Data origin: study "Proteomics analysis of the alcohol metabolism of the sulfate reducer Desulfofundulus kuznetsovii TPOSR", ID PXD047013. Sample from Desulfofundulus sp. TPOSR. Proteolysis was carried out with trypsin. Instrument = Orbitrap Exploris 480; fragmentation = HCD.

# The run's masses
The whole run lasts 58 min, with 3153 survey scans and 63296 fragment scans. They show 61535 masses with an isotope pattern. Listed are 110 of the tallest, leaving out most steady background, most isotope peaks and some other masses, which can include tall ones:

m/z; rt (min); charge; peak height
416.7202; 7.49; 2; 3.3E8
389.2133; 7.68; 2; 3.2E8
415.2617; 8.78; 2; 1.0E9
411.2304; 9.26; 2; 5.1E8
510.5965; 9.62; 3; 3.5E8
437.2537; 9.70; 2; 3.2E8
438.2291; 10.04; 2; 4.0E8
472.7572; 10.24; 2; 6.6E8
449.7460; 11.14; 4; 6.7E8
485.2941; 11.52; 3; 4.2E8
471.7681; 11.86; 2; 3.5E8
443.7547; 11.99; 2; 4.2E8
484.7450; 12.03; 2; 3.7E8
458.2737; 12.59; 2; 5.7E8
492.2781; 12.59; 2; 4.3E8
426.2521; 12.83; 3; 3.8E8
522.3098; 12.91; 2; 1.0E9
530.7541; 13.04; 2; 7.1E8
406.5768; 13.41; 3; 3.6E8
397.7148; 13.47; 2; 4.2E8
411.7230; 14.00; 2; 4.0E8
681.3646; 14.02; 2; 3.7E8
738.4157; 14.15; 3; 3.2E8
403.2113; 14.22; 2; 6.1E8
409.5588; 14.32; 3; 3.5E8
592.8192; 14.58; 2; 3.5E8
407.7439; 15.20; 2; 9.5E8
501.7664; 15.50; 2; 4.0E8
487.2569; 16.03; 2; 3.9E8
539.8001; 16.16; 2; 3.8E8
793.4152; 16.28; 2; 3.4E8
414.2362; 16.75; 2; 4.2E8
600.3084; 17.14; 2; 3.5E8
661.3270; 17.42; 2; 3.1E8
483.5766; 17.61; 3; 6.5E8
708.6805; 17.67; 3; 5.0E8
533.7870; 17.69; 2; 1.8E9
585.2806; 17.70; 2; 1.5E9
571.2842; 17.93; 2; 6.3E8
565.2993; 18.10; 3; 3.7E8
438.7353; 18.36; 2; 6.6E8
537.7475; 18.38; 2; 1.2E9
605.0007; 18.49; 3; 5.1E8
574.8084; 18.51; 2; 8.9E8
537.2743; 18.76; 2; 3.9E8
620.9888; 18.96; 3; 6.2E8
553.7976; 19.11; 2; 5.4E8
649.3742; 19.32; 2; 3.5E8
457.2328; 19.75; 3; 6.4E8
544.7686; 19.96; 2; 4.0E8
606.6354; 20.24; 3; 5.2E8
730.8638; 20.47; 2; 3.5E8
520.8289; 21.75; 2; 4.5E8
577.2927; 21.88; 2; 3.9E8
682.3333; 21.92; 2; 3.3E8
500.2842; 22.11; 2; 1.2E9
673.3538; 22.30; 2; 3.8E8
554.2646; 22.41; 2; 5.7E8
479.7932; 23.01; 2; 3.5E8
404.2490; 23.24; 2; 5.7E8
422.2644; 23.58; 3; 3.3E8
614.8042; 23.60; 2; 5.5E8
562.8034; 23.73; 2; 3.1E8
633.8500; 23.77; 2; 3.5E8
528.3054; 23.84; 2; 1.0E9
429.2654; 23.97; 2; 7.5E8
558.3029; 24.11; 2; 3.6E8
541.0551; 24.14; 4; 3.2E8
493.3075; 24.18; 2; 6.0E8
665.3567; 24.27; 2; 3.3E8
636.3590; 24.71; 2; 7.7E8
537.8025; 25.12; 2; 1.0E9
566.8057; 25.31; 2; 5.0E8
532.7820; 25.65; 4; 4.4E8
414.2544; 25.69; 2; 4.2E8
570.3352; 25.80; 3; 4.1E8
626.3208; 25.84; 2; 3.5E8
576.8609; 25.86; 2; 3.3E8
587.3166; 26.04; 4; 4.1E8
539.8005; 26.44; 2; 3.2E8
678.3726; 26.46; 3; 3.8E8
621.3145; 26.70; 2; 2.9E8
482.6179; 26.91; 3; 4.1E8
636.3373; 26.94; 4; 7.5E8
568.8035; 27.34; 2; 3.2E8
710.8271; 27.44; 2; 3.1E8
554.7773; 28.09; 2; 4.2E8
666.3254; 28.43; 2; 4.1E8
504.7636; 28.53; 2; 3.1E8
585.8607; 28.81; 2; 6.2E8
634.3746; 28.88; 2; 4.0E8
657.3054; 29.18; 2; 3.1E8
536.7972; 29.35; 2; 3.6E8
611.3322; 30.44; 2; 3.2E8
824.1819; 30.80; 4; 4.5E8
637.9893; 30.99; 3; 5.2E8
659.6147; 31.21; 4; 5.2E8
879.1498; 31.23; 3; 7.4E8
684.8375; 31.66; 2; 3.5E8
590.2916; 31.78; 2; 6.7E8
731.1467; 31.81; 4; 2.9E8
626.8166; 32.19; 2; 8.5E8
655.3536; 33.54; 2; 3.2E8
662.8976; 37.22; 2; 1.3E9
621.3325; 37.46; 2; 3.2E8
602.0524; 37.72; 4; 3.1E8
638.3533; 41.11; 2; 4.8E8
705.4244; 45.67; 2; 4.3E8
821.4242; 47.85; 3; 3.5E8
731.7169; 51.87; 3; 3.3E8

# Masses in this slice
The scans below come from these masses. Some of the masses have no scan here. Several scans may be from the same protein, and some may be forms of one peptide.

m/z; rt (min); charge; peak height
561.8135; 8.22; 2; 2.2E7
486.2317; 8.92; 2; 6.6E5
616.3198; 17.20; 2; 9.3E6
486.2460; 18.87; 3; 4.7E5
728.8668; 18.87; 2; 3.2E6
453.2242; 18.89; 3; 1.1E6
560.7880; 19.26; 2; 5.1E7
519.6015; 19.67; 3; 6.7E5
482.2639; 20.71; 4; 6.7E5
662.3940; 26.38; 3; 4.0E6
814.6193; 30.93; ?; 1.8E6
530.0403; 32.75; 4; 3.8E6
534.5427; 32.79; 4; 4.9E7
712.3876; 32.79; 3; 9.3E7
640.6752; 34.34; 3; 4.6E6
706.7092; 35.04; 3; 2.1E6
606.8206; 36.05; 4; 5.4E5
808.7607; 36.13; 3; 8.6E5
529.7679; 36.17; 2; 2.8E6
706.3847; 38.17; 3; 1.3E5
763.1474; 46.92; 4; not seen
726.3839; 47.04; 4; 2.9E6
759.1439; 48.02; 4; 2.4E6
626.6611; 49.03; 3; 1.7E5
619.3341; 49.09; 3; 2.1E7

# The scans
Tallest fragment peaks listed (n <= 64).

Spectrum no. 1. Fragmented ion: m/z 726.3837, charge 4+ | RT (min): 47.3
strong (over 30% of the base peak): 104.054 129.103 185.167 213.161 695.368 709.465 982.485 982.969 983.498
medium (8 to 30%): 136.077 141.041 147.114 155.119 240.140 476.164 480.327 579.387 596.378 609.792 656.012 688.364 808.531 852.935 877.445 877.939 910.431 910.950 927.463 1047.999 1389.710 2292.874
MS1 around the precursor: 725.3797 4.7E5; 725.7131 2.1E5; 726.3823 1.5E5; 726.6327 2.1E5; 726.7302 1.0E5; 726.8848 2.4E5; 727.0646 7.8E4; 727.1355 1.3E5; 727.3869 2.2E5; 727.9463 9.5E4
Peptide matches:
1) TKPLVGIVMGSDSDLPVMKEAVDMLEK (strong, 90%)
From: N5-carboxyaminoimidazole ribonucleotide mutase (purE, A0A1M6IVV6, Desulfofundulus thermosubterraneus)
Fragment assignments:
147.114,y1
1389.710,y12
695.368,y12++
852.935,y15++
982.485,y18++
1047.999,y19++
596.378,b6
709.465,b7
808.531,b8
129.103,y1-H2O
579.387,internal PLVGIV
104.054,imm. M

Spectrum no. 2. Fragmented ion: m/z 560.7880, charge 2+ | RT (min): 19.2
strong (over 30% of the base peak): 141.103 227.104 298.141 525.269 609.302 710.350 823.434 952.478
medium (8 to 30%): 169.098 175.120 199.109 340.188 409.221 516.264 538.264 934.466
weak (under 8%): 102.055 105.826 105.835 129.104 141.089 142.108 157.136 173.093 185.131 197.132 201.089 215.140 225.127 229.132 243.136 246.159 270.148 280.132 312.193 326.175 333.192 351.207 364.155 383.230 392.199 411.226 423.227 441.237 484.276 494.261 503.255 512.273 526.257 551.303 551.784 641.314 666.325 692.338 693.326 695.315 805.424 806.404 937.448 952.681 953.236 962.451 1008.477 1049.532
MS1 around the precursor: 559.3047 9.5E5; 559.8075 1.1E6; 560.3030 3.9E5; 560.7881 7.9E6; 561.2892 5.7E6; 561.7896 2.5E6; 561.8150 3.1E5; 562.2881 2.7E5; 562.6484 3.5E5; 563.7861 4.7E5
Peptide matches:
1) APELTAEYAR (very strong, 99%)
From: N5-carboxyaminoimidazole ribonucleotide mutase (purE, A0A1M6IVV6, Desulfofundulus thermosubterraneus)
Fragment assignments:
175.120,y1
246.159,y2
409.221,y3
538.264,y4
609.302,y5
710.350,y6
823.434,y7
952.478,y8
1049.532,y9
525.269,y9++
169.098,b2
298.141,b3
411.226,b4
512.273,b5
229.132,y2-NH3
392.199,y3-NH3
692.338,y6-H2O
693.326,y6-NH3
805.424,y7-H2O
806.404,y7-NH3
934.466,y8-H2O
516.264,y9-H2O++
280.132,b3-H2O
494.261,b5-H2O
141.103,a2
270.148,a3
383.230,a4
484.276,a5
551.784,prec-H2O++
173.093,internal TA
199.109,internal PE-CO
201.089,internal AE
215.140,internal LT
227.104,internal PE
243.136,internal EL
340.188,internal PEL
441.237,internal PELT
641.314,internal PELTAE
102.055,imm. E
142.108,a2 M+1

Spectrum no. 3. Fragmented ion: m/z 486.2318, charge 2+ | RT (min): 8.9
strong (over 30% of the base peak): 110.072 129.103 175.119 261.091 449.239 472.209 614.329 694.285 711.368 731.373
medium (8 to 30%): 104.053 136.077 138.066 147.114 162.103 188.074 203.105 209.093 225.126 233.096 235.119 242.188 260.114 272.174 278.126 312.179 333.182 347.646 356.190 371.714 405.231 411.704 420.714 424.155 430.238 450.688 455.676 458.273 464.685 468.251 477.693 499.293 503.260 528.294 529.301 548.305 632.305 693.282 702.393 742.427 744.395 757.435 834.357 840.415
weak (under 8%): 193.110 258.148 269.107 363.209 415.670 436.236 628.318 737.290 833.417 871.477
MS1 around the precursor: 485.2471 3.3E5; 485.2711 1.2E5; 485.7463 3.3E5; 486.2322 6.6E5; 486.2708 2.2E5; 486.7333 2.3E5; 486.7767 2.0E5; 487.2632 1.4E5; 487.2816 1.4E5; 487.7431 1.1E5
Peptide matches:
1) MEYVHHR (very strong, 99%)
From: Cobalt-precorrin-5B C(1)-methyltransferase (cbiD, A0A1M6DKW5, Desulfofundulus thermosubterraneus)
Fragment assignments:
175.119,y1
312.179,y2
449.239,y3
548.305,y4
711.368,y5
356.190,y5++
840.415,y6
420.714,y6++
261.091,b2
424.155,b3
411.704,y6-H2O++
233.096,a2
104.053,imm. M
110.072,imm. H
136.077,imm. Y

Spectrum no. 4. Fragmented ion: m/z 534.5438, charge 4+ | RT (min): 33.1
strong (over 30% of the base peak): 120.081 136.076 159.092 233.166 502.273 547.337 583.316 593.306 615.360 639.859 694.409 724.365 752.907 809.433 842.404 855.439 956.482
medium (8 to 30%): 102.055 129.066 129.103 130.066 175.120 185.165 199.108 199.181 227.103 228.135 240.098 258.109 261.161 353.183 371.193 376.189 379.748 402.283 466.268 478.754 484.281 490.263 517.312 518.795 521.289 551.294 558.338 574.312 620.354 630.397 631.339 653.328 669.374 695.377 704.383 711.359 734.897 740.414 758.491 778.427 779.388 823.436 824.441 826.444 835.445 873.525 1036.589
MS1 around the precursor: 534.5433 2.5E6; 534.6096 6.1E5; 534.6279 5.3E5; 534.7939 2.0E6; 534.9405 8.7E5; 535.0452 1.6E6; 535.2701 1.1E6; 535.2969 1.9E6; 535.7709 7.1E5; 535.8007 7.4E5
Peptide matches:
1) EQLIFPEIEYDKIDKVR (very strong, 99%)
From: Large ribosomal subunit protein uL5 (rplE, A0A1M6G908, Desulfofundulus thermosubterraneus)
Fragment assignments:
175.120,y1
402.283,y3
517.312,y4
630.397,y5
758.491,y6
379.748,y6++
873.525,y7
1036.589,y8
518.795,y8++
583.316,y9++
639.859,y10++
704.383,y11++
752.907,y12++
502.273,y12+++
826.444,y13++
551.294,y13+++
669.374,y16+++
258.109,b2
371.193,b3
484.281,b4
631.339,b5
574.312,y9-H2O++
695.377,y11-H2O++
240.098,b2-H2O
353.183,b3-H2O
466.268,b4-H2O
102.055,a1
199.108,internal PE-CO
227.103,internal PE
233.166,internal IF-CO
261.161,internal IF
120.081,imm. F
136.076,imm. Y
Probably mixed in: HGGIVGVFGYGGGVIGR (3+, m/z 534.63): b6 521.289, y6 558.338, y7 615.360, b7 620.354, y8 778.427, b9 824.441, y9 835.445

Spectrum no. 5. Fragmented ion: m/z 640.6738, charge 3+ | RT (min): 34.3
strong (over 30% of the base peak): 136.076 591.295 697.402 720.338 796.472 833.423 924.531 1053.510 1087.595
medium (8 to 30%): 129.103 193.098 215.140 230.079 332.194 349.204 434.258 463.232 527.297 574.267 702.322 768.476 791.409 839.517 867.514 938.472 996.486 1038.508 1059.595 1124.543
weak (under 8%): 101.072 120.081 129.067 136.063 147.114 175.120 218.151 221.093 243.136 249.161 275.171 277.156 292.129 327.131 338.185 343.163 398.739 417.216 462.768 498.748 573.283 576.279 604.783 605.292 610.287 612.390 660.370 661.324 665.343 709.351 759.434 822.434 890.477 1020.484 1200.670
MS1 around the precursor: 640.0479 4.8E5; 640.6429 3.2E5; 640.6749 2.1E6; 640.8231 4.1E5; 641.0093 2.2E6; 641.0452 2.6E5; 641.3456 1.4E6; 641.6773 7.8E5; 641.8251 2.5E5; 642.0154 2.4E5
Peptide matches:
1) RLQELGVAGYLEQMGGAK (very strong, 99%)
From: N5-carboxyaminoimidazole ribonucleotide mutase (purE, A0A1M6IVV6, Desulfofundulus thermosubterraneus)
Fragment assignments:
147.114,y1
218.151,y2
275.171,y3
332.194,y4
463.232,y5
591.295,y6
720.338,y7
833.423,y8
417.216,y8++
996.486,y9
498.748,y9++
1053.510,y10
1124.543,y11
527.297,b4
697.402,b6
349.204,b6++
796.472,b7
398.739,b7++
867.514,b8
434.258,b8++
924.531,b9
462.768,b9++
1087.595,b10
1200.670,b11
129.103,y1-H2O
574.267,y6-NH3
702.322,y7-H2O
768.476,a7
839.517,a8
1059.595,a10
129.067,internal AG
193.098,internal GY-CO
215.140,internal EL-CO
221.093,internal GY
243.136,internal EL
249.161,internal YL-CO
277.156,internal YL
292.129,internal AGY
101.072,imm. Q
136.076,imm. Y

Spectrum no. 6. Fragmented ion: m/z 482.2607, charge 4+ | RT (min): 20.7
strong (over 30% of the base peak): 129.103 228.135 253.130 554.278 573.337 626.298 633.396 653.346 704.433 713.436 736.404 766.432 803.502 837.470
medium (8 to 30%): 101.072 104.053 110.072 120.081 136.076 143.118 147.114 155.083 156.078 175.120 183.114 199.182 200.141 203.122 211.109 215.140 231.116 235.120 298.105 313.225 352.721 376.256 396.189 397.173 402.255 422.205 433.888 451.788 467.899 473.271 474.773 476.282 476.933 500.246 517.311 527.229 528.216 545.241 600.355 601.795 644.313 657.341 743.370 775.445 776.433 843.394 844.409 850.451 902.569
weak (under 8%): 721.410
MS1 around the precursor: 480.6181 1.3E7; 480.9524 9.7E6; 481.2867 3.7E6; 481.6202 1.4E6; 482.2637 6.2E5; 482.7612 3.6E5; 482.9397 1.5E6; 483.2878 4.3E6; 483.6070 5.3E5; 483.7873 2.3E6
Peptide matches:
1) LEKVVINMGVGEATHNSK (weak, 60%)
From: Large ribosomal subunit protein uL5 (rplE, A0A1M6G908, Desulfofundulus thermosubterraneus), if the peptide is right
Fragment assignments:
147.114,y1
657.341,y6
843.394,y8
422.205,y8++
500.246,y10++
129.103,y1-H2O
215.140,a2
104.053,imm. M
110.072,imm. H
Probably mixed in: QADVMVVAGTVTKK (3+, m/z 482.94): y3 376.256, b5 545.241, y6 633.396, b6 644.313, y7 704.433, y8 803.502, y9 902.569

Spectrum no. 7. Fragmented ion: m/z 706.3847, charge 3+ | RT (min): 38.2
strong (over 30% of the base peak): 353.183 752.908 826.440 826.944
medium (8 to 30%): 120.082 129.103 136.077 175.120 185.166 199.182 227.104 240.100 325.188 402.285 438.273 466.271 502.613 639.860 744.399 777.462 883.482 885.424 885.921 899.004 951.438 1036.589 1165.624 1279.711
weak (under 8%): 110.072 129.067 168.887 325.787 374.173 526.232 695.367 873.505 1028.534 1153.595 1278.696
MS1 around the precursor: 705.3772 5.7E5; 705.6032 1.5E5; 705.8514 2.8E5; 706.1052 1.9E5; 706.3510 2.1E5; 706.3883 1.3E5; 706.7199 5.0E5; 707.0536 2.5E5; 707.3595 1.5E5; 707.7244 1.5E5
Against scan 4, the neutral mass is about 18.01 Da lighter. The peaks in common include scan 4's y1, y3, y7, y8, y10++, y12++ and y13++. Moved by the same mass: that scan's b2 to 240.100, b3 to 353.183, b4 to 466.271.
Peptide matches:
1) [-18.0106]-EQLIFPEIEYDKIDKVR (moderate, 75%)
From: Large ribosomal subunit protein uL5 (rplE, A0A1M6G908, Desulfofundulus thermosubterraneus), if the peptide is right
Fragment assignments:
175.120,y1
402.285,y3
873.505,y7
1036.589,y8
1165.624,y9
1278.696,y10
639.860,y10++
752.908,y12++
826.440,y13++
240.100,b2
353.183,b3
466.271,b4
695.367,y11-H2O++
744.399,y12-NH3++
325.188,a3
438.273,a4
227.104,internal PE
374.173,internal FPE
120.082,imm. F
136.077,imm. Y
826.944,y13++ M+1

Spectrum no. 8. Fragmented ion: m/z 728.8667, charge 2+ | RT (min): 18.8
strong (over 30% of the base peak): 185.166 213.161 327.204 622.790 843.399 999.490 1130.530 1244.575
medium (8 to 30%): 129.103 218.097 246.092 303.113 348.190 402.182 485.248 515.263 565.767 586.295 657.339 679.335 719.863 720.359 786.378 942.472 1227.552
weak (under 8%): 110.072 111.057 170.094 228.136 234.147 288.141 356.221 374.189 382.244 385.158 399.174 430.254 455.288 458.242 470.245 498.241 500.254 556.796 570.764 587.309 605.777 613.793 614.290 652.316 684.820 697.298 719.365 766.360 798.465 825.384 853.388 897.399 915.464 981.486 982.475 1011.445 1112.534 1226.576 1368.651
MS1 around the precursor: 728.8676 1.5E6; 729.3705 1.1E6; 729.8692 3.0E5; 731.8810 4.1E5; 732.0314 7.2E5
Peptide matches:
1) VINMGVGEATHNSK (very strong, 99%)
From: Large ribosomal subunit protein uL5 (rplE, A0A1M6G908, Desulfofundulus thermosubterraneus)
Fragment assignments:
234.147,y2
348.190,y3
485.248,y4
586.295,y5
657.339,y6
786.378,y7
843.399,y8
942.472,y9
999.490,y10
500.254,y10++
1130.530,y11
565.767,y11++
1244.575,y12
622.790,y12++
679.335,y13++
213.161,b2
327.204,b3
458.242,b4
515.263,b5
129.103,y1-H2O
825.384,y8-H2O
981.486,y10-H2O
982.475,y10-NH3
1112.534,y11-H2O
1226.576,y12-H2O
1227.552,y12-NH3
613.793,y12-H2O++
498.241,b5-NH3
185.166,a2
719.863,prec-H2O++
720.359,prec-NH3++
218.097,internal NM-CO
228.136,internal IN
246.092,internal NM
288.141,internal MGV
303.113,internal NMG
402.182,internal NMGV
110.072,imm. H
614.290,y12-H2O++ M+1

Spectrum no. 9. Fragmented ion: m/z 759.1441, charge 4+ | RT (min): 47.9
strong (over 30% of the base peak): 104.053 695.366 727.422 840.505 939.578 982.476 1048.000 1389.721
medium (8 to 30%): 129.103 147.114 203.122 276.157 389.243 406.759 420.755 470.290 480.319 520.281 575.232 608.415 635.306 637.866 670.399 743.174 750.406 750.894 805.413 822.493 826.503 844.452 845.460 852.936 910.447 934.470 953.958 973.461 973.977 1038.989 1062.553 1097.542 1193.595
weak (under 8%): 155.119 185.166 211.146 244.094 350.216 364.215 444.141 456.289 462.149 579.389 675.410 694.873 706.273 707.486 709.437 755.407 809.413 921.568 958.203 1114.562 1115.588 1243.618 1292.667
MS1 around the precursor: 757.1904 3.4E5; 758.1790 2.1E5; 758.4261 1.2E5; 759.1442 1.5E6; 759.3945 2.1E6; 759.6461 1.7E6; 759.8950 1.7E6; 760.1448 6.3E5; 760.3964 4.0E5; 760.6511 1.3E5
Compared with scan 1, the neutral mass is about 131.04 Da heavier. The peaks in common include scan 1's y1, y12, y12++, y15++, y18++ and y19++. Moved by the same mass: that scan's b6 to 727.422 (b7 here), b7 to 840.505 (b8 here), b8 to 939.578 (b9 here).
Peptide matches:
1) MTKPLVGIVMGSDSDLPVMKEAVDMLEK (very strong, 99%)
From: N5-carboxyaminoimidazole ribonucleotide mutase (purE, A0A1M6IVV6, Desulfofundulus thermosubterraneus)
Fragment assignments:
147.114,y1
276.157,y2
389.243,y3
520.281,y4
635.306,y5
805.413,y7
934.470,y8
1062.553,y9
1193.595,y10
1292.667,y11
1389.721,y12
695.366,y12++
809.413,y14++
852.936,y15++
910.447,y16++
953.958,y17++
982.476,y18++
1048.000,y19++
1097.542,y20++
670.399,b6
727.422,b7
364.215,b7++
840.505,b8
420.755,b8++
939.578,b9
470.290,b9++
129.103,y1-H2O
973.461,y18-H2O++
1038.989,y19-H2O++
822.493,b8-H2O
921.568,b9-H2O
211.146,internal PL
480.319,internal PLVGI
579.389,internal PLVGIV
104.053,imm. M

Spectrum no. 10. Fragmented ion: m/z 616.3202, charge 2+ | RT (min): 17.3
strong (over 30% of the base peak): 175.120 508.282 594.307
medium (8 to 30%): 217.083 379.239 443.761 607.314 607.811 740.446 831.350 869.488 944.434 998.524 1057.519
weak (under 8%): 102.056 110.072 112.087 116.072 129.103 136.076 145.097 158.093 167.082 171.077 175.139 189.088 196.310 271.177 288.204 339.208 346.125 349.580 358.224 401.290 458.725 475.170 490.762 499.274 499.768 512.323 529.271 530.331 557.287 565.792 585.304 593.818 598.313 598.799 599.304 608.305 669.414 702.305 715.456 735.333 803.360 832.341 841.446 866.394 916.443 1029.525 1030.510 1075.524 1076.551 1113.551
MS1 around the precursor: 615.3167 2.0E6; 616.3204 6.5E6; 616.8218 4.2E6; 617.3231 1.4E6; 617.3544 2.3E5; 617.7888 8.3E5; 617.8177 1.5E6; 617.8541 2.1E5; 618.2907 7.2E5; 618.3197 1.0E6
Peptide matches:
1) TDEEARELLR (very strong, 99%)
From: Large ribosomal subunit protein uL5 (rplE, A0A1M6G908, Desulfofundulus thermosubterraneus)
Fragment assignments:
175.120,y1
288.204,y2
401.290,y3
530.331,y4
379.239,y6++
443.761,y7++
508.282,y8++
565.792,y9++
217.083,b2
346.125,b3
475.170,b4
702.305,b6
831.350,b7
944.434,b8
1057.519,b9
158.093,y1-NH3
271.177,y2-NH3
512.323,y4-H2O
669.414,y5-NH3
740.446,y6-NH3
869.488,y7-NH3
998.524,y8-NH3
499.274,y8-H2O++
499.768,y8-NH3++
1113.551,y9-NH3
557.287,y9-NH3++
189.088,a2
803.360,a7
916.443,a8
1029.525,a9
607.314,prec-H2O++
607.811,prec-NH3++
102.056,imm. E
112.087,imm. R-NH3

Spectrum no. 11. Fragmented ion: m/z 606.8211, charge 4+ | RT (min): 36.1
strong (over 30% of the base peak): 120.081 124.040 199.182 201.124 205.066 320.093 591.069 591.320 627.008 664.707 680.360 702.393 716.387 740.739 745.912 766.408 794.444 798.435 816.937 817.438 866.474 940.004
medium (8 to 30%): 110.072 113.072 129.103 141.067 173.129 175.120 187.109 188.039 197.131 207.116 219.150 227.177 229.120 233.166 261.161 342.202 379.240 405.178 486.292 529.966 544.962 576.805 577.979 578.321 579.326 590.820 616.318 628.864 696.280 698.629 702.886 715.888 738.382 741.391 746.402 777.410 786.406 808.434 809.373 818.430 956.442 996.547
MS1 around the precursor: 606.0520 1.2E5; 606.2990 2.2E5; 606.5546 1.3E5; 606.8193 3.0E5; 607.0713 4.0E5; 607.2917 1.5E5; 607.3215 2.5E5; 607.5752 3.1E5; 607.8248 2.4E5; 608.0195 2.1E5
Peptide matches:
1) GM[+15.9949]DIIFVTTAKTDEEARELLR (very strong, 99%)
From: Large ribosomal subunit protein uL5 (rplE, A0A1M6G908, Desulfofundulus thermosubterraneus)
Fragment assignments:
175.120,y1
379.240,y6++
616.318,y10++
680.360,y11++
715.888,y12++
766.408,y13++
816.937,y14++
544.962,y14+++
866.474,y15++
577.979,y15+++
940.004,y16++
627.008,y16+++
996.547,y17++
664.707,y17+++
702.393,y18+++
740.739,y19+++
205.066,b2
320.093,b3
808.434,y14-NH3++
141.067,b2-CH4SO
590.820,prec-CH4SO++++
173.129,internal VT-CO
199.182,internal II-CO
201.124,internal VT
227.177,internal II
229.120,internal DI
233.166,internal IF-CO
261.161,internal IF
342.202,internal DII
120.081,imm. F
591.069,prec-CH4SO++++ M+1
591.320,prec-CH4SO++++ M+2
716.387,y12++ M+1
817.438,y14++ M+1

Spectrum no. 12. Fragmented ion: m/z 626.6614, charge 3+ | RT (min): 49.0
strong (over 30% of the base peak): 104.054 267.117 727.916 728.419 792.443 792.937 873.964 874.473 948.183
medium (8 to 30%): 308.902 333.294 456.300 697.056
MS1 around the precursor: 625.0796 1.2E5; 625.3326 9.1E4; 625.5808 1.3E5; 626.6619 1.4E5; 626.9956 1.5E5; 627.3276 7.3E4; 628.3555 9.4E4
Peptide matches:
1) MYEFIDKLFNVALPR + a sodium ion in place of a proton (+21.982 Da) (site open) (weak, 40%)
From: Large ribosomal subunit protein uL5 (rplE, A0A1M6G908, Desulfofundulus thermosubterraneus), if the peptide is right
Fragment assignments:
456.300,y4
727.916,y12++
792.443,y13++
873.964,y14++
267.117,a2
104.054,imm. M
728.419,y12++ M+1
874.473,y14++ M+1

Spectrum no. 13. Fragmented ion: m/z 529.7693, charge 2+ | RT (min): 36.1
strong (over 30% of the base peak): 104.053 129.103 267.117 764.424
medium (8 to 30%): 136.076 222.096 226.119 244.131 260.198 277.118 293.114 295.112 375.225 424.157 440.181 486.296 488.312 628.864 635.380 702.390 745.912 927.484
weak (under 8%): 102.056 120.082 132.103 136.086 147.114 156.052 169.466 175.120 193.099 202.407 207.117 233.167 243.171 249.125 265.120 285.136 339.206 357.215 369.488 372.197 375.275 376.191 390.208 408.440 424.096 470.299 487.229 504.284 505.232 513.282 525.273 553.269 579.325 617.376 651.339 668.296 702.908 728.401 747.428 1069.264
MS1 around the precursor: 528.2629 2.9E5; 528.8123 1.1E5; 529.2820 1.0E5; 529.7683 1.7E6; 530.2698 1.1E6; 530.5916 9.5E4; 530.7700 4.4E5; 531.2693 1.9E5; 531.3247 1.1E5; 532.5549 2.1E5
Peptide matches:
1) MYEFIDKL (very strong, 99%)
From: Large ribosomal subunit protein uL5 (rplE, A0A1M6G908, Desulfofundulus thermosubterraneus)
Fragment assignments:
132.103,y1
260.198,y2
375.225,y3
488.312,y4
635.380,y5
764.424,y6
927.484,y7
295.112,b2
424.157,b3
243.171,y2-NH3
357.215,y3-H2O
470.299,y4-H2O
617.376,y5-H2O
267.117,a2
244.131,internal DK
249.125,internal EF-CO
265.120,internal YE-CO
277.118,internal EF
293.114,internal YE
372.197,internal EFI-H2O
376.191,internal FID
390.208,internal EFI
440.181,internal YEF
504.284,internal FIDK
505.232,internal EFID
553.269,internal YEFI
102.056,imm. E
104.053,imm. M
120.082,imm. F
136.076,imm. Y

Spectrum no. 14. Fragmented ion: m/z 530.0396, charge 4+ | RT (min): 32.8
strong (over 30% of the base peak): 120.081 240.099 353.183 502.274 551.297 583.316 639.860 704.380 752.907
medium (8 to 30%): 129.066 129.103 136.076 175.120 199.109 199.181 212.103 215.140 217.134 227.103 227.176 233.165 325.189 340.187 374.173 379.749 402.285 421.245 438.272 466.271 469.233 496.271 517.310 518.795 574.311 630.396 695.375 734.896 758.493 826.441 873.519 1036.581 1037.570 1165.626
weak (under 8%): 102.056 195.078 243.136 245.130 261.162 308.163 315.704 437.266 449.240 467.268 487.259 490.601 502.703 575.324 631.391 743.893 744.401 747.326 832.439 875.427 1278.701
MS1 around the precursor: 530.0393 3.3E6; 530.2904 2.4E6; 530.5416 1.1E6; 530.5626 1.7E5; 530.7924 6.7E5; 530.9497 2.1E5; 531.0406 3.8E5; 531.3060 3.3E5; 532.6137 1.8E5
Relative to scan 4, the neutral mass is about 18.02 Da lighter. The peaks in common include that scan's y8++, y9++, y10++, y11++, y12++, y12+++, y13++ and y13+++. Shifted by that mass: scan 4's b2 to 240.099, b3 to 353.183, b4 to 466.271.
Peptide matches:
1) [-18.0106]-EQLIFPEIEYDKIDKVR (moderate, 75%)
From: Large ribosomal subunit protein uL5 (rplE, A0A1M6G908, Desulfofundulus thermosubterraneus), if the peptide is right
Fragment assignments:
175.120,y1
402.285,y3
517.310,y4
630.396,y5
315.704,y5++
758.493,y6
379.749,y6++
873.519,y7
437.266,y7++
1036.581,y8
518.795,y8++
1165.626,y9
583.316,y9++
1278.701,y10
639.860,y10++
704.380,y11++
752.907,y12++
502.274,y12+++
826.441,y13++
551.297,y13+++
240.099,b2
353.183,b3
466.271,b4
574.311,y9-H2O++
695.375,y11-H2O++
449.240,b4-NH3
212.103,a2
325.189,a3
438.272,a4
199.109,internal PE-CO
199.181,internal LI-CO
215.140,internal EI-CO
217.134,internal FP-CO
227.103,internal PE
227.176,internal LI
233.165,internal IF-CO
243.136,internal EI
245.130,internal FP
261.162,internal IF
340.187,internal PEI
374.173,internal FPE
469.233,internal PEIE
487.259,internal IFPE
747.326,internal PEIEYD
102.056,imm. E
120.081,imm. F
136.076,imm. Y

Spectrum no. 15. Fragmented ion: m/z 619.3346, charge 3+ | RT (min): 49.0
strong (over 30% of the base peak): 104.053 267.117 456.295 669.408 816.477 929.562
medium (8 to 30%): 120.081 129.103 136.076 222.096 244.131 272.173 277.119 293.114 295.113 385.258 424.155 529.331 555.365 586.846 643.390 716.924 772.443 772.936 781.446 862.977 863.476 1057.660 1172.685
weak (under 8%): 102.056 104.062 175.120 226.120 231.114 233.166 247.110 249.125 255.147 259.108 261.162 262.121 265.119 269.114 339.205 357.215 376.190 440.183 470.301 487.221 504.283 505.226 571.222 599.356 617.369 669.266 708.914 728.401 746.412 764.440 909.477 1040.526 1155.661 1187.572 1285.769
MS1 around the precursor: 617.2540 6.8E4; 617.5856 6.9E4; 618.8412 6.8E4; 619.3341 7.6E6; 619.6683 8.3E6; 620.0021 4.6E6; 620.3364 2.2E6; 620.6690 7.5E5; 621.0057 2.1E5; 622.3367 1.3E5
Relative to scan 13, the neutral mass is about 797.46 Da heavier. Recurring here: scan 13's b2 and b3. Shifted by that mass: that scan's y1 to 929.562 (y8 here), y2 to 1057.660 (y9 here), y3 to 1172.685 (y10 here), y4 to 1285.769 (y11 here).
Peptide matches:
1) MYEFIDKLFNVALPR (very strong, 99%)
From: Large ribosomal subunit protein uL5 (rplE, A0A1M6G908, Desulfofundulus thermosubterraneus)
Fragment assignments:
175.120,y1
272.173,y2
385.258,y3
456.295,y4
555.365,y5
669.408,y6
816.477,y7
929.562,y8
1057.660,y9
529.331,y9++
1172.685,y10
586.846,y10++
1285.769,y11
643.390,y11++
716.924,y12++
781.446,y13++
862.977,y14++
295.113,b2
424.155,b3
571.222,b4
1040.526,b8
255.147,y2-NH3
1155.661,y10-NH3
772.443,y13-H2O++
772.936,y13-NH3++
267.117,a2
233.166,internal FI-CO
244.131,internal DK
249.125,internal EF-CO
259.108,internal EF-H2O
261.162,internal FI
262.121,internal FN
265.119,internal YE-CO
277.119,internal EF
293.114,internal YE
357.215,internal IDK
376.190,internal FID
440.183,internal YEF
470.301,internal IDKL
504.283,internal FIDK
102.056,imm. E
104.053,imm. M
120.081,imm. F
136.076,imm. Y
863.476,y14++ M+1

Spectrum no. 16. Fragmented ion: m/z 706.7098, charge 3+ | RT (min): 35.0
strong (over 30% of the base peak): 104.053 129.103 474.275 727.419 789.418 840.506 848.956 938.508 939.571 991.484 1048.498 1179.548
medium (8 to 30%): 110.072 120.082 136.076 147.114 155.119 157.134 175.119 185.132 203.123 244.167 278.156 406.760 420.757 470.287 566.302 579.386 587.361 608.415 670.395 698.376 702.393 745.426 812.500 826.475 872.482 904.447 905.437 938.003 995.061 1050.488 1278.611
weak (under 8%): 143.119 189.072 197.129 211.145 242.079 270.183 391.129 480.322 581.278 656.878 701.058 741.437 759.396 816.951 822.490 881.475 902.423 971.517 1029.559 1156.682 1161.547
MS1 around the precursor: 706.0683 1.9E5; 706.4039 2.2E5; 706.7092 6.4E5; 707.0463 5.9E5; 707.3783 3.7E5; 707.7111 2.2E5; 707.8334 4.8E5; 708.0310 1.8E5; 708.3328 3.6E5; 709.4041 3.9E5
Compared with scan 9, this peptide measures about 915.44 Da lighter. Recurring here: that scan's b6, b7, b8, b8++, b9, b9++ and y1. Moved by the same mass: scan 9's y10 to 278.156 (y2 here), y12 to 474.275 (y4 here).
Peptide matches:
1) MTKPLVGIVMGSDSDLPVMK (very strong, 99%)
From: N5-carboxyaminoimidazole ribonucleotide mutase (purE, A0A1M6IVV6, Desulfofundulus thermosubterraneus)
Fragment assignments:
147.114,y1
278.156,y2
474.275,y4
587.361,y5
702.393,y6
789.418,y7
904.447,y8
991.484,y9
1048.498,y10
1179.548,y11
1278.611,y12
670.395,b6
727.419,b7
840.506,b8
420.757,b8++
939.571,b9
470.287,b9++
129.103,y1-H2O
1161.547,y11-H2O
581.278,y11-H2O++
822.490,b8-H2O
189.072,internal MG
197.129,internal PV
211.145,internal PL
270.183,internal LVG
391.129,internal MGSD
480.322,internal PLVGI
579.386,internal PLVGIV
104.053,imm. M

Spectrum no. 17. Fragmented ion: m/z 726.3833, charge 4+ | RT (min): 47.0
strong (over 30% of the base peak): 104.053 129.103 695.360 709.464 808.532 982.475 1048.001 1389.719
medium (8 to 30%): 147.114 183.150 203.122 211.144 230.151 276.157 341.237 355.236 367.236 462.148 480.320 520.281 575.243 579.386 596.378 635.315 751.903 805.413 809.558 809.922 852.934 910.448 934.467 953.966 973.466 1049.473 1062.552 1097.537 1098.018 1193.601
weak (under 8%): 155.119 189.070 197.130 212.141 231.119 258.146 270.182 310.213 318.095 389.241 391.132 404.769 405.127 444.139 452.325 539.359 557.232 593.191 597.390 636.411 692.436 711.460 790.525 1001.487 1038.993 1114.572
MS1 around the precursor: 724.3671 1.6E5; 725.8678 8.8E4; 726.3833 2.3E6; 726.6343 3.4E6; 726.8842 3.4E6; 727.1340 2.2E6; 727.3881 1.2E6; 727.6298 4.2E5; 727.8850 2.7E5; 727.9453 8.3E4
Same precursor as scan 1 and at about the same time. Recurring here: that scan's b7, b8, y1, y12, y12++, y15++, y18++ and y19++.
Peptide matches:
1) TKPLVGIVMGSDSDLPVMKEAVDMLEK (very strong, 99%)
From: N5-carboxyaminoimidazole ribonucleotide mutase (purE, A0A1M6IVV6, Desulfofundulus thermosubterraneus)
Fragment assignments:
147.114,y1
276.157,y2
389.241,y3
520.281,y4
635.315,y5
805.413,y7
934.467,y8
1062.552,y9
1193.601,y10
1389.719,y12
695.360,y12++
751.903,y13++
852.934,y15++
910.448,y16++
953.966,y17++
982.475,y18++
1048.001,y19++
1097.537,y20++
230.151,b2
539.359,b5
270.182,b5++
596.378,b6
709.464,b7
355.236,b7++
808.532,b8
404.769,b8++
129.103,y1-H2O
258.146,y2-H2O
973.466,y18-H2O++
1038.993,y19-H2O++
212.141,b2-H2O
692.436,b7-NH3
790.525,b8-H2O
183.150,internal PL-CO
189.070,internal MG
197.130,internal PV
203.122,internal VM-CO
211.144,internal PL
231.119,internal VM
310.213,internal PLV
318.095,internal DSD
367.236,internal PLVG
391.132,internal MGSD
405.127,internal SDSD
480.320,internal PLVGI
579.386,internal PLVGIV
104.053,imm. M

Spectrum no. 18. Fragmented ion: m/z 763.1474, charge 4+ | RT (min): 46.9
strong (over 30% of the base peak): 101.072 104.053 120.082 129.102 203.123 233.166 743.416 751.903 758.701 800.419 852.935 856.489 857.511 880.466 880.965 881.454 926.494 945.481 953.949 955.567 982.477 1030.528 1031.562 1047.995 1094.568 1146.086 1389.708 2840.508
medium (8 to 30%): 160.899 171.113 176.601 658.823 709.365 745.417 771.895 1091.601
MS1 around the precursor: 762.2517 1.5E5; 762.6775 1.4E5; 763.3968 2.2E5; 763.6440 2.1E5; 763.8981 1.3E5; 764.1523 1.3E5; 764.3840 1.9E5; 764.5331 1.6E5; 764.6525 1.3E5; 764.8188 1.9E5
Compared with scan 9, the neutral mass is about 16.01 Da heavier. Shared peaks include scan 9's y12, y15++, y17++, y18++ and y19++.
Peptide matches:
1) M[+15.9949]TKPLVGIVMGSDSDLPVMKEAVDMLEK (strong, 90%)
From: N5-carboxyaminoimidazole ribonucleotide mutase (purE, A0A1M6IVV6, Desulfofundulus thermosubterraneus)
Fragment assignments:
1389.708,y12
751.903,y13++
852.935,y15++
953.949,y17++
982.477,y18++
1047.995,y19++
743.416,b7
856.489,b8
955.567,b9
129.102,y1-H2O
800.419,y14-H2O++
171.113,internal GI
104.053,imm. M

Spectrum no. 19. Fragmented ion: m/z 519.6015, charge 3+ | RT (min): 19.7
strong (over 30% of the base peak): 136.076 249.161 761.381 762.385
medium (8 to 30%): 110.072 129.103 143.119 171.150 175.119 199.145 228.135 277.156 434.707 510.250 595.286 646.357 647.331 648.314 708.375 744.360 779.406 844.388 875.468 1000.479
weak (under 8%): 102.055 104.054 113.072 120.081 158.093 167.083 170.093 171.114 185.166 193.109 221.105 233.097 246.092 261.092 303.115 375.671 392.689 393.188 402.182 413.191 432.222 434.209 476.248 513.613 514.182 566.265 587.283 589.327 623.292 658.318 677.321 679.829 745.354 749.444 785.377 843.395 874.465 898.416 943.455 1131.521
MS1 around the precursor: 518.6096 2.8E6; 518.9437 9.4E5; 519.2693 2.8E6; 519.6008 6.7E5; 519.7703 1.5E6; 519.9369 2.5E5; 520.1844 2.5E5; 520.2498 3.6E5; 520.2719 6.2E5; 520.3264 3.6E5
Peptide matches:
1) VVINMGVGEATHN[+0.9840]SK (strong, 85%)
From: Large ribosomal subunit protein uL5 (rplE, A0A1M6G908, Desulfofundulus thermosubterraneus)
Fragment assignments:
587.283,y5
658.318,y6
844.388,y8
943.455,y9
1000.479,y10
1131.521,y11
566.265,y11++
623.292,y12++
679.829,y13++
199.145,b2
129.103,y1-H2O
171.150,a2
102.055,imm. E
104.054,imm. M
110.072,imm. H

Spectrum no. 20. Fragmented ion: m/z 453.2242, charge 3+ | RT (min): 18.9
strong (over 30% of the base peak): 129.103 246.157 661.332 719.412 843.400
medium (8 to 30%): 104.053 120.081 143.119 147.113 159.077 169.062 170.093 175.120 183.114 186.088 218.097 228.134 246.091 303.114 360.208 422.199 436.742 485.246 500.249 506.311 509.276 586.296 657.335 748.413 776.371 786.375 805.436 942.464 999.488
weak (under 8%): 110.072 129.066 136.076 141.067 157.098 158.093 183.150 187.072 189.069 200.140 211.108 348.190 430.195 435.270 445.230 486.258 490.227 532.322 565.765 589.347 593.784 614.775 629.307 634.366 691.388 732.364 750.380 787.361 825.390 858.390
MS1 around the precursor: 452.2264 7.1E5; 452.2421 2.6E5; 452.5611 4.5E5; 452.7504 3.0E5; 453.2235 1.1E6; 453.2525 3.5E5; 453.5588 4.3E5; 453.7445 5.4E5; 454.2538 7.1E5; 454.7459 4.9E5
Against scan 8, this peptide measures about 99.07 Da lighter. Recurring here: that scan's y5, y6, y7, y8, y9, y10, y10++ and y11++. Shifted by that mass: that scan's b3 to 228.134 (b2 here).
Peptide matches:
1) INMGVGEATHNSK (very strong, 99%)
From: Large ribosomal subunit protein uL5 (rplE, A0A1M6G908, Desulfofundulus thermosubterraneus)
Fragment assignments:
147.113,y1
348.190,y3
485.246,y4
586.296,y5
657.335,y6
786.375,y7
843.400,y8
422.199,y8++
942.464,y9
999.488,y10
500.249,y10++
565.765,y11++
228.134,b2
129.103,y1-H2O
825.390,y8-H2O
211.108,b2-NH3
200.140,a2
303.114,internal NMG
104.053,imm. M
110.072,imm. H

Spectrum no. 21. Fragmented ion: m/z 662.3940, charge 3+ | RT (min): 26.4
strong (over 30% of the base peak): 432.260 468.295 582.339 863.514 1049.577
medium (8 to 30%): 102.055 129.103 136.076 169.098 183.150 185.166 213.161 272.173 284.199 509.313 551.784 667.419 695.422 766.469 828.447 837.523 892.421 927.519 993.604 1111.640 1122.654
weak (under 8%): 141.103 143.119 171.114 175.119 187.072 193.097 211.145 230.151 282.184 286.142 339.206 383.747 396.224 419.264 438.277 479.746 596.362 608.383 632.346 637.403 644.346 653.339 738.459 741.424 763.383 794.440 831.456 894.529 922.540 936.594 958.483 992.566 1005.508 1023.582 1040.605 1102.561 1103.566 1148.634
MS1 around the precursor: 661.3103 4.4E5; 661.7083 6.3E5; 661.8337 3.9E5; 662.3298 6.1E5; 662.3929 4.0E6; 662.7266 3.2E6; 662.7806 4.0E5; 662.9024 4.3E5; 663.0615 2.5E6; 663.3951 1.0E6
Peptide matches:
1) VTKPGLAVAVGEPAINPVPR (very strong, 99%)
From: Cobalt-precorrin-5B C(1)-methyltransferase (cbiD, A0A1M6DKW5, Desulfofundulus thermosubterraneus)
Fragment assignments:
175.119,y1
272.173,y2
468.295,y4
582.339,y5
695.422,y6
863.514,y8
432.260,y8++
992.566,y9
1049.577,y10
1148.634,y11
667.419,b7
383.747,b8++
837.523,b9
419.264,b9++
936.594,b10
993.604,b11
1122.654,b12
141.103,internal PA-CO
143.119,internal GL-CO
169.098,internal PA
171.114,internal GL
187.072,internal GE
230.151,internal TK
282.184,internal PAI
286.142,internal VGE
339.206,internal PGLA
396.224,internal PAIN
438.277,internal PGLAV
509.313,internal PGLAVA
102.055,imm. E
Probably mixed in: IVAIVSPESAPIK (2+, m/z 662.40): b2 213.161, b3 284.199, y8 828.447, y9 927.519, y10 1040.605, y11 1111.640

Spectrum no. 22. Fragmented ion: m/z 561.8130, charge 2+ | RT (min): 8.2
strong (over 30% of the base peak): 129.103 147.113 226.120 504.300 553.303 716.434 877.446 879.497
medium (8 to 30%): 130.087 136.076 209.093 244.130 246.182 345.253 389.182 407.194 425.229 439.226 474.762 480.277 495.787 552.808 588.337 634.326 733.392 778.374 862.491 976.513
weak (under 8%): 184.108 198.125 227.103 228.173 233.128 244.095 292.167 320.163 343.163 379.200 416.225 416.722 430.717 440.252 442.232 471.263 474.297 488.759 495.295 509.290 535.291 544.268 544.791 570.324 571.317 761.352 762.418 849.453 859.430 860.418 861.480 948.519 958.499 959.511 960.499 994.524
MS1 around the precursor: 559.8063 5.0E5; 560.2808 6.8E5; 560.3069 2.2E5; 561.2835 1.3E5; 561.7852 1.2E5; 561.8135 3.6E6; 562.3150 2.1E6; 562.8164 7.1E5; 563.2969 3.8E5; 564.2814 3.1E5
Peptide matches:
1) DKYKNEVVK (very strong, 99%)
From: Large ribosomal subunit protein uL5 (rplE, A0A1M6G908, Desulfofundulus thermosubterraneus)
Fragment assignments:
147.113,y1
246.182,y2
345.253,y3
474.297,y4
588.337,y5
716.434,y6
879.497,y7
440.252,y7++
504.300,y8++
244.130,b2
407.194,b3
535.291,b4
778.374,b6
877.446,b7
439.226,b7++
976.513,b8
488.759,b8++
129.103,y1-H2O
130.087,y1-NH3
228.173,y2-H2O
570.324,y5-H2O
571.317,y5-NH3
861.480,y7-H2O
495.295,y8-H2O++
495.787,y8-NH3++
226.120,b2-H2O
227.103,b2-NH3
389.182,b3-H2O
761.352,b6-NH3
859.430,b7-H2O
860.418,b7-NH3
430.717,b7-NH3++
958.499,b8-H2O
379.200,a3
849.453,a7
948.519,a8
552.808,prec-H2O++
553.303,prec-NH3++
244.095,internal NE
292.167,internal KY
343.163,internal NEV
442.232,internal NEVV
136.076,imm. Y

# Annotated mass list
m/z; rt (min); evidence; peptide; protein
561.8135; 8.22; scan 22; DKYKNEVVK; rplE
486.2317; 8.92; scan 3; MEYVHHR; cbiD
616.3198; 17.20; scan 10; TDEEARELLR; rplE
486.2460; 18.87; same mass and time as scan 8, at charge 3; VINMGVGEATHNSK; rplE
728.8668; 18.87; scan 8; VINMGVGEATHNSK; rplE
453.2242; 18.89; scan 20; INMGVGEATHNSK; rplE
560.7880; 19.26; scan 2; APELTAEYAR; purE
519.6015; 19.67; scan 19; VVINMGVGEATHN[+0.9840]SK; rplE
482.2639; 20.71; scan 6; LEKVVINMGVGEATHNSK (uncertain); rplE, if the peptide is right
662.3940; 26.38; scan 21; VTKPGLAVAVGEPAINPVPR; cbiD
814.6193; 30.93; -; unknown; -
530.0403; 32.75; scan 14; [-18.0106]-EQLIFPEIEYDKIDKVR (uncertain); rplE, if the peptide is right
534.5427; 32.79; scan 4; EQLIFPEIEYDKIDKVR; rplE
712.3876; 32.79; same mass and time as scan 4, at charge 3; EQLIFPEIEYDKIDKVR; rplE
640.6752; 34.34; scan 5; RLQELGVAGYLEQMGGAK; purE
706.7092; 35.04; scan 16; MTKPLVGIVMGSDSDLPVMK; purE
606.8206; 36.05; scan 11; GM[+15.9949]DIIFVTTAKTDEEARELLR; rplE
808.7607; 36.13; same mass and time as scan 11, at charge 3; GM[+15.9949]DIIFVTTAKTDEEARELLR; rplE
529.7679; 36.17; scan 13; MYEFIDKL; rplE
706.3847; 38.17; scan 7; [-18.0106]-EQLIFPEIEYDKIDKVR (uncertain); rplE, if the peptide is right
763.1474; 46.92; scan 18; M[+15.9949]TKPLVGIVMGSDSDLPVMKEAVDMLEK; purE
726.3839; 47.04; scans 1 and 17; TKPLVGIVMGSDSDLPVMKEAVDMLEK; purE
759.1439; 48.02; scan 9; MTKPLVGIVMGSDSDLPVMKEAVDMLEK; purE
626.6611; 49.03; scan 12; MYEFIDKLFNVALPR plus a sodium ion in place of a proton (+21.982 Da), site not determined (only a guess); rplE, if the peptide is right
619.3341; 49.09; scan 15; MYEFIDKLFNVALPR; rplE

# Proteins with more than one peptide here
- Scans 1, 2, 5, 9, 16, 17 and 18: 5 peptides of N5-carboxyaminoimidazole ribonucleotide mutase (purE, A0A1M6IVV6, Desulfofundulus thermosubterraneus). These scans cover residues 1-28, 43-52 and 159-176 of its 177 residues.
- Scans 3 and 21: 2 peptides of Cobalt-precorrin-5B C(1)-methyltransferase (cbiD, A0A1M6DKW5, Desulfofundulus thermosubterraneus). These scans cover residues 101-120 and 327-333 of its 367 residues.
- Scans 4, 8, 10, 11, 13, 15, 19, 20 and 22: 9 peptides of Large ribosomal subunit protein uL5 (rplE, A0A1M6G908, Desulfofundulus thermosubterraneus). These scans cover residues 6-14, 34-48, 96-110 and 134-171 of its 180 residues. Scans 6, 7, 12 and 14 may belong here too.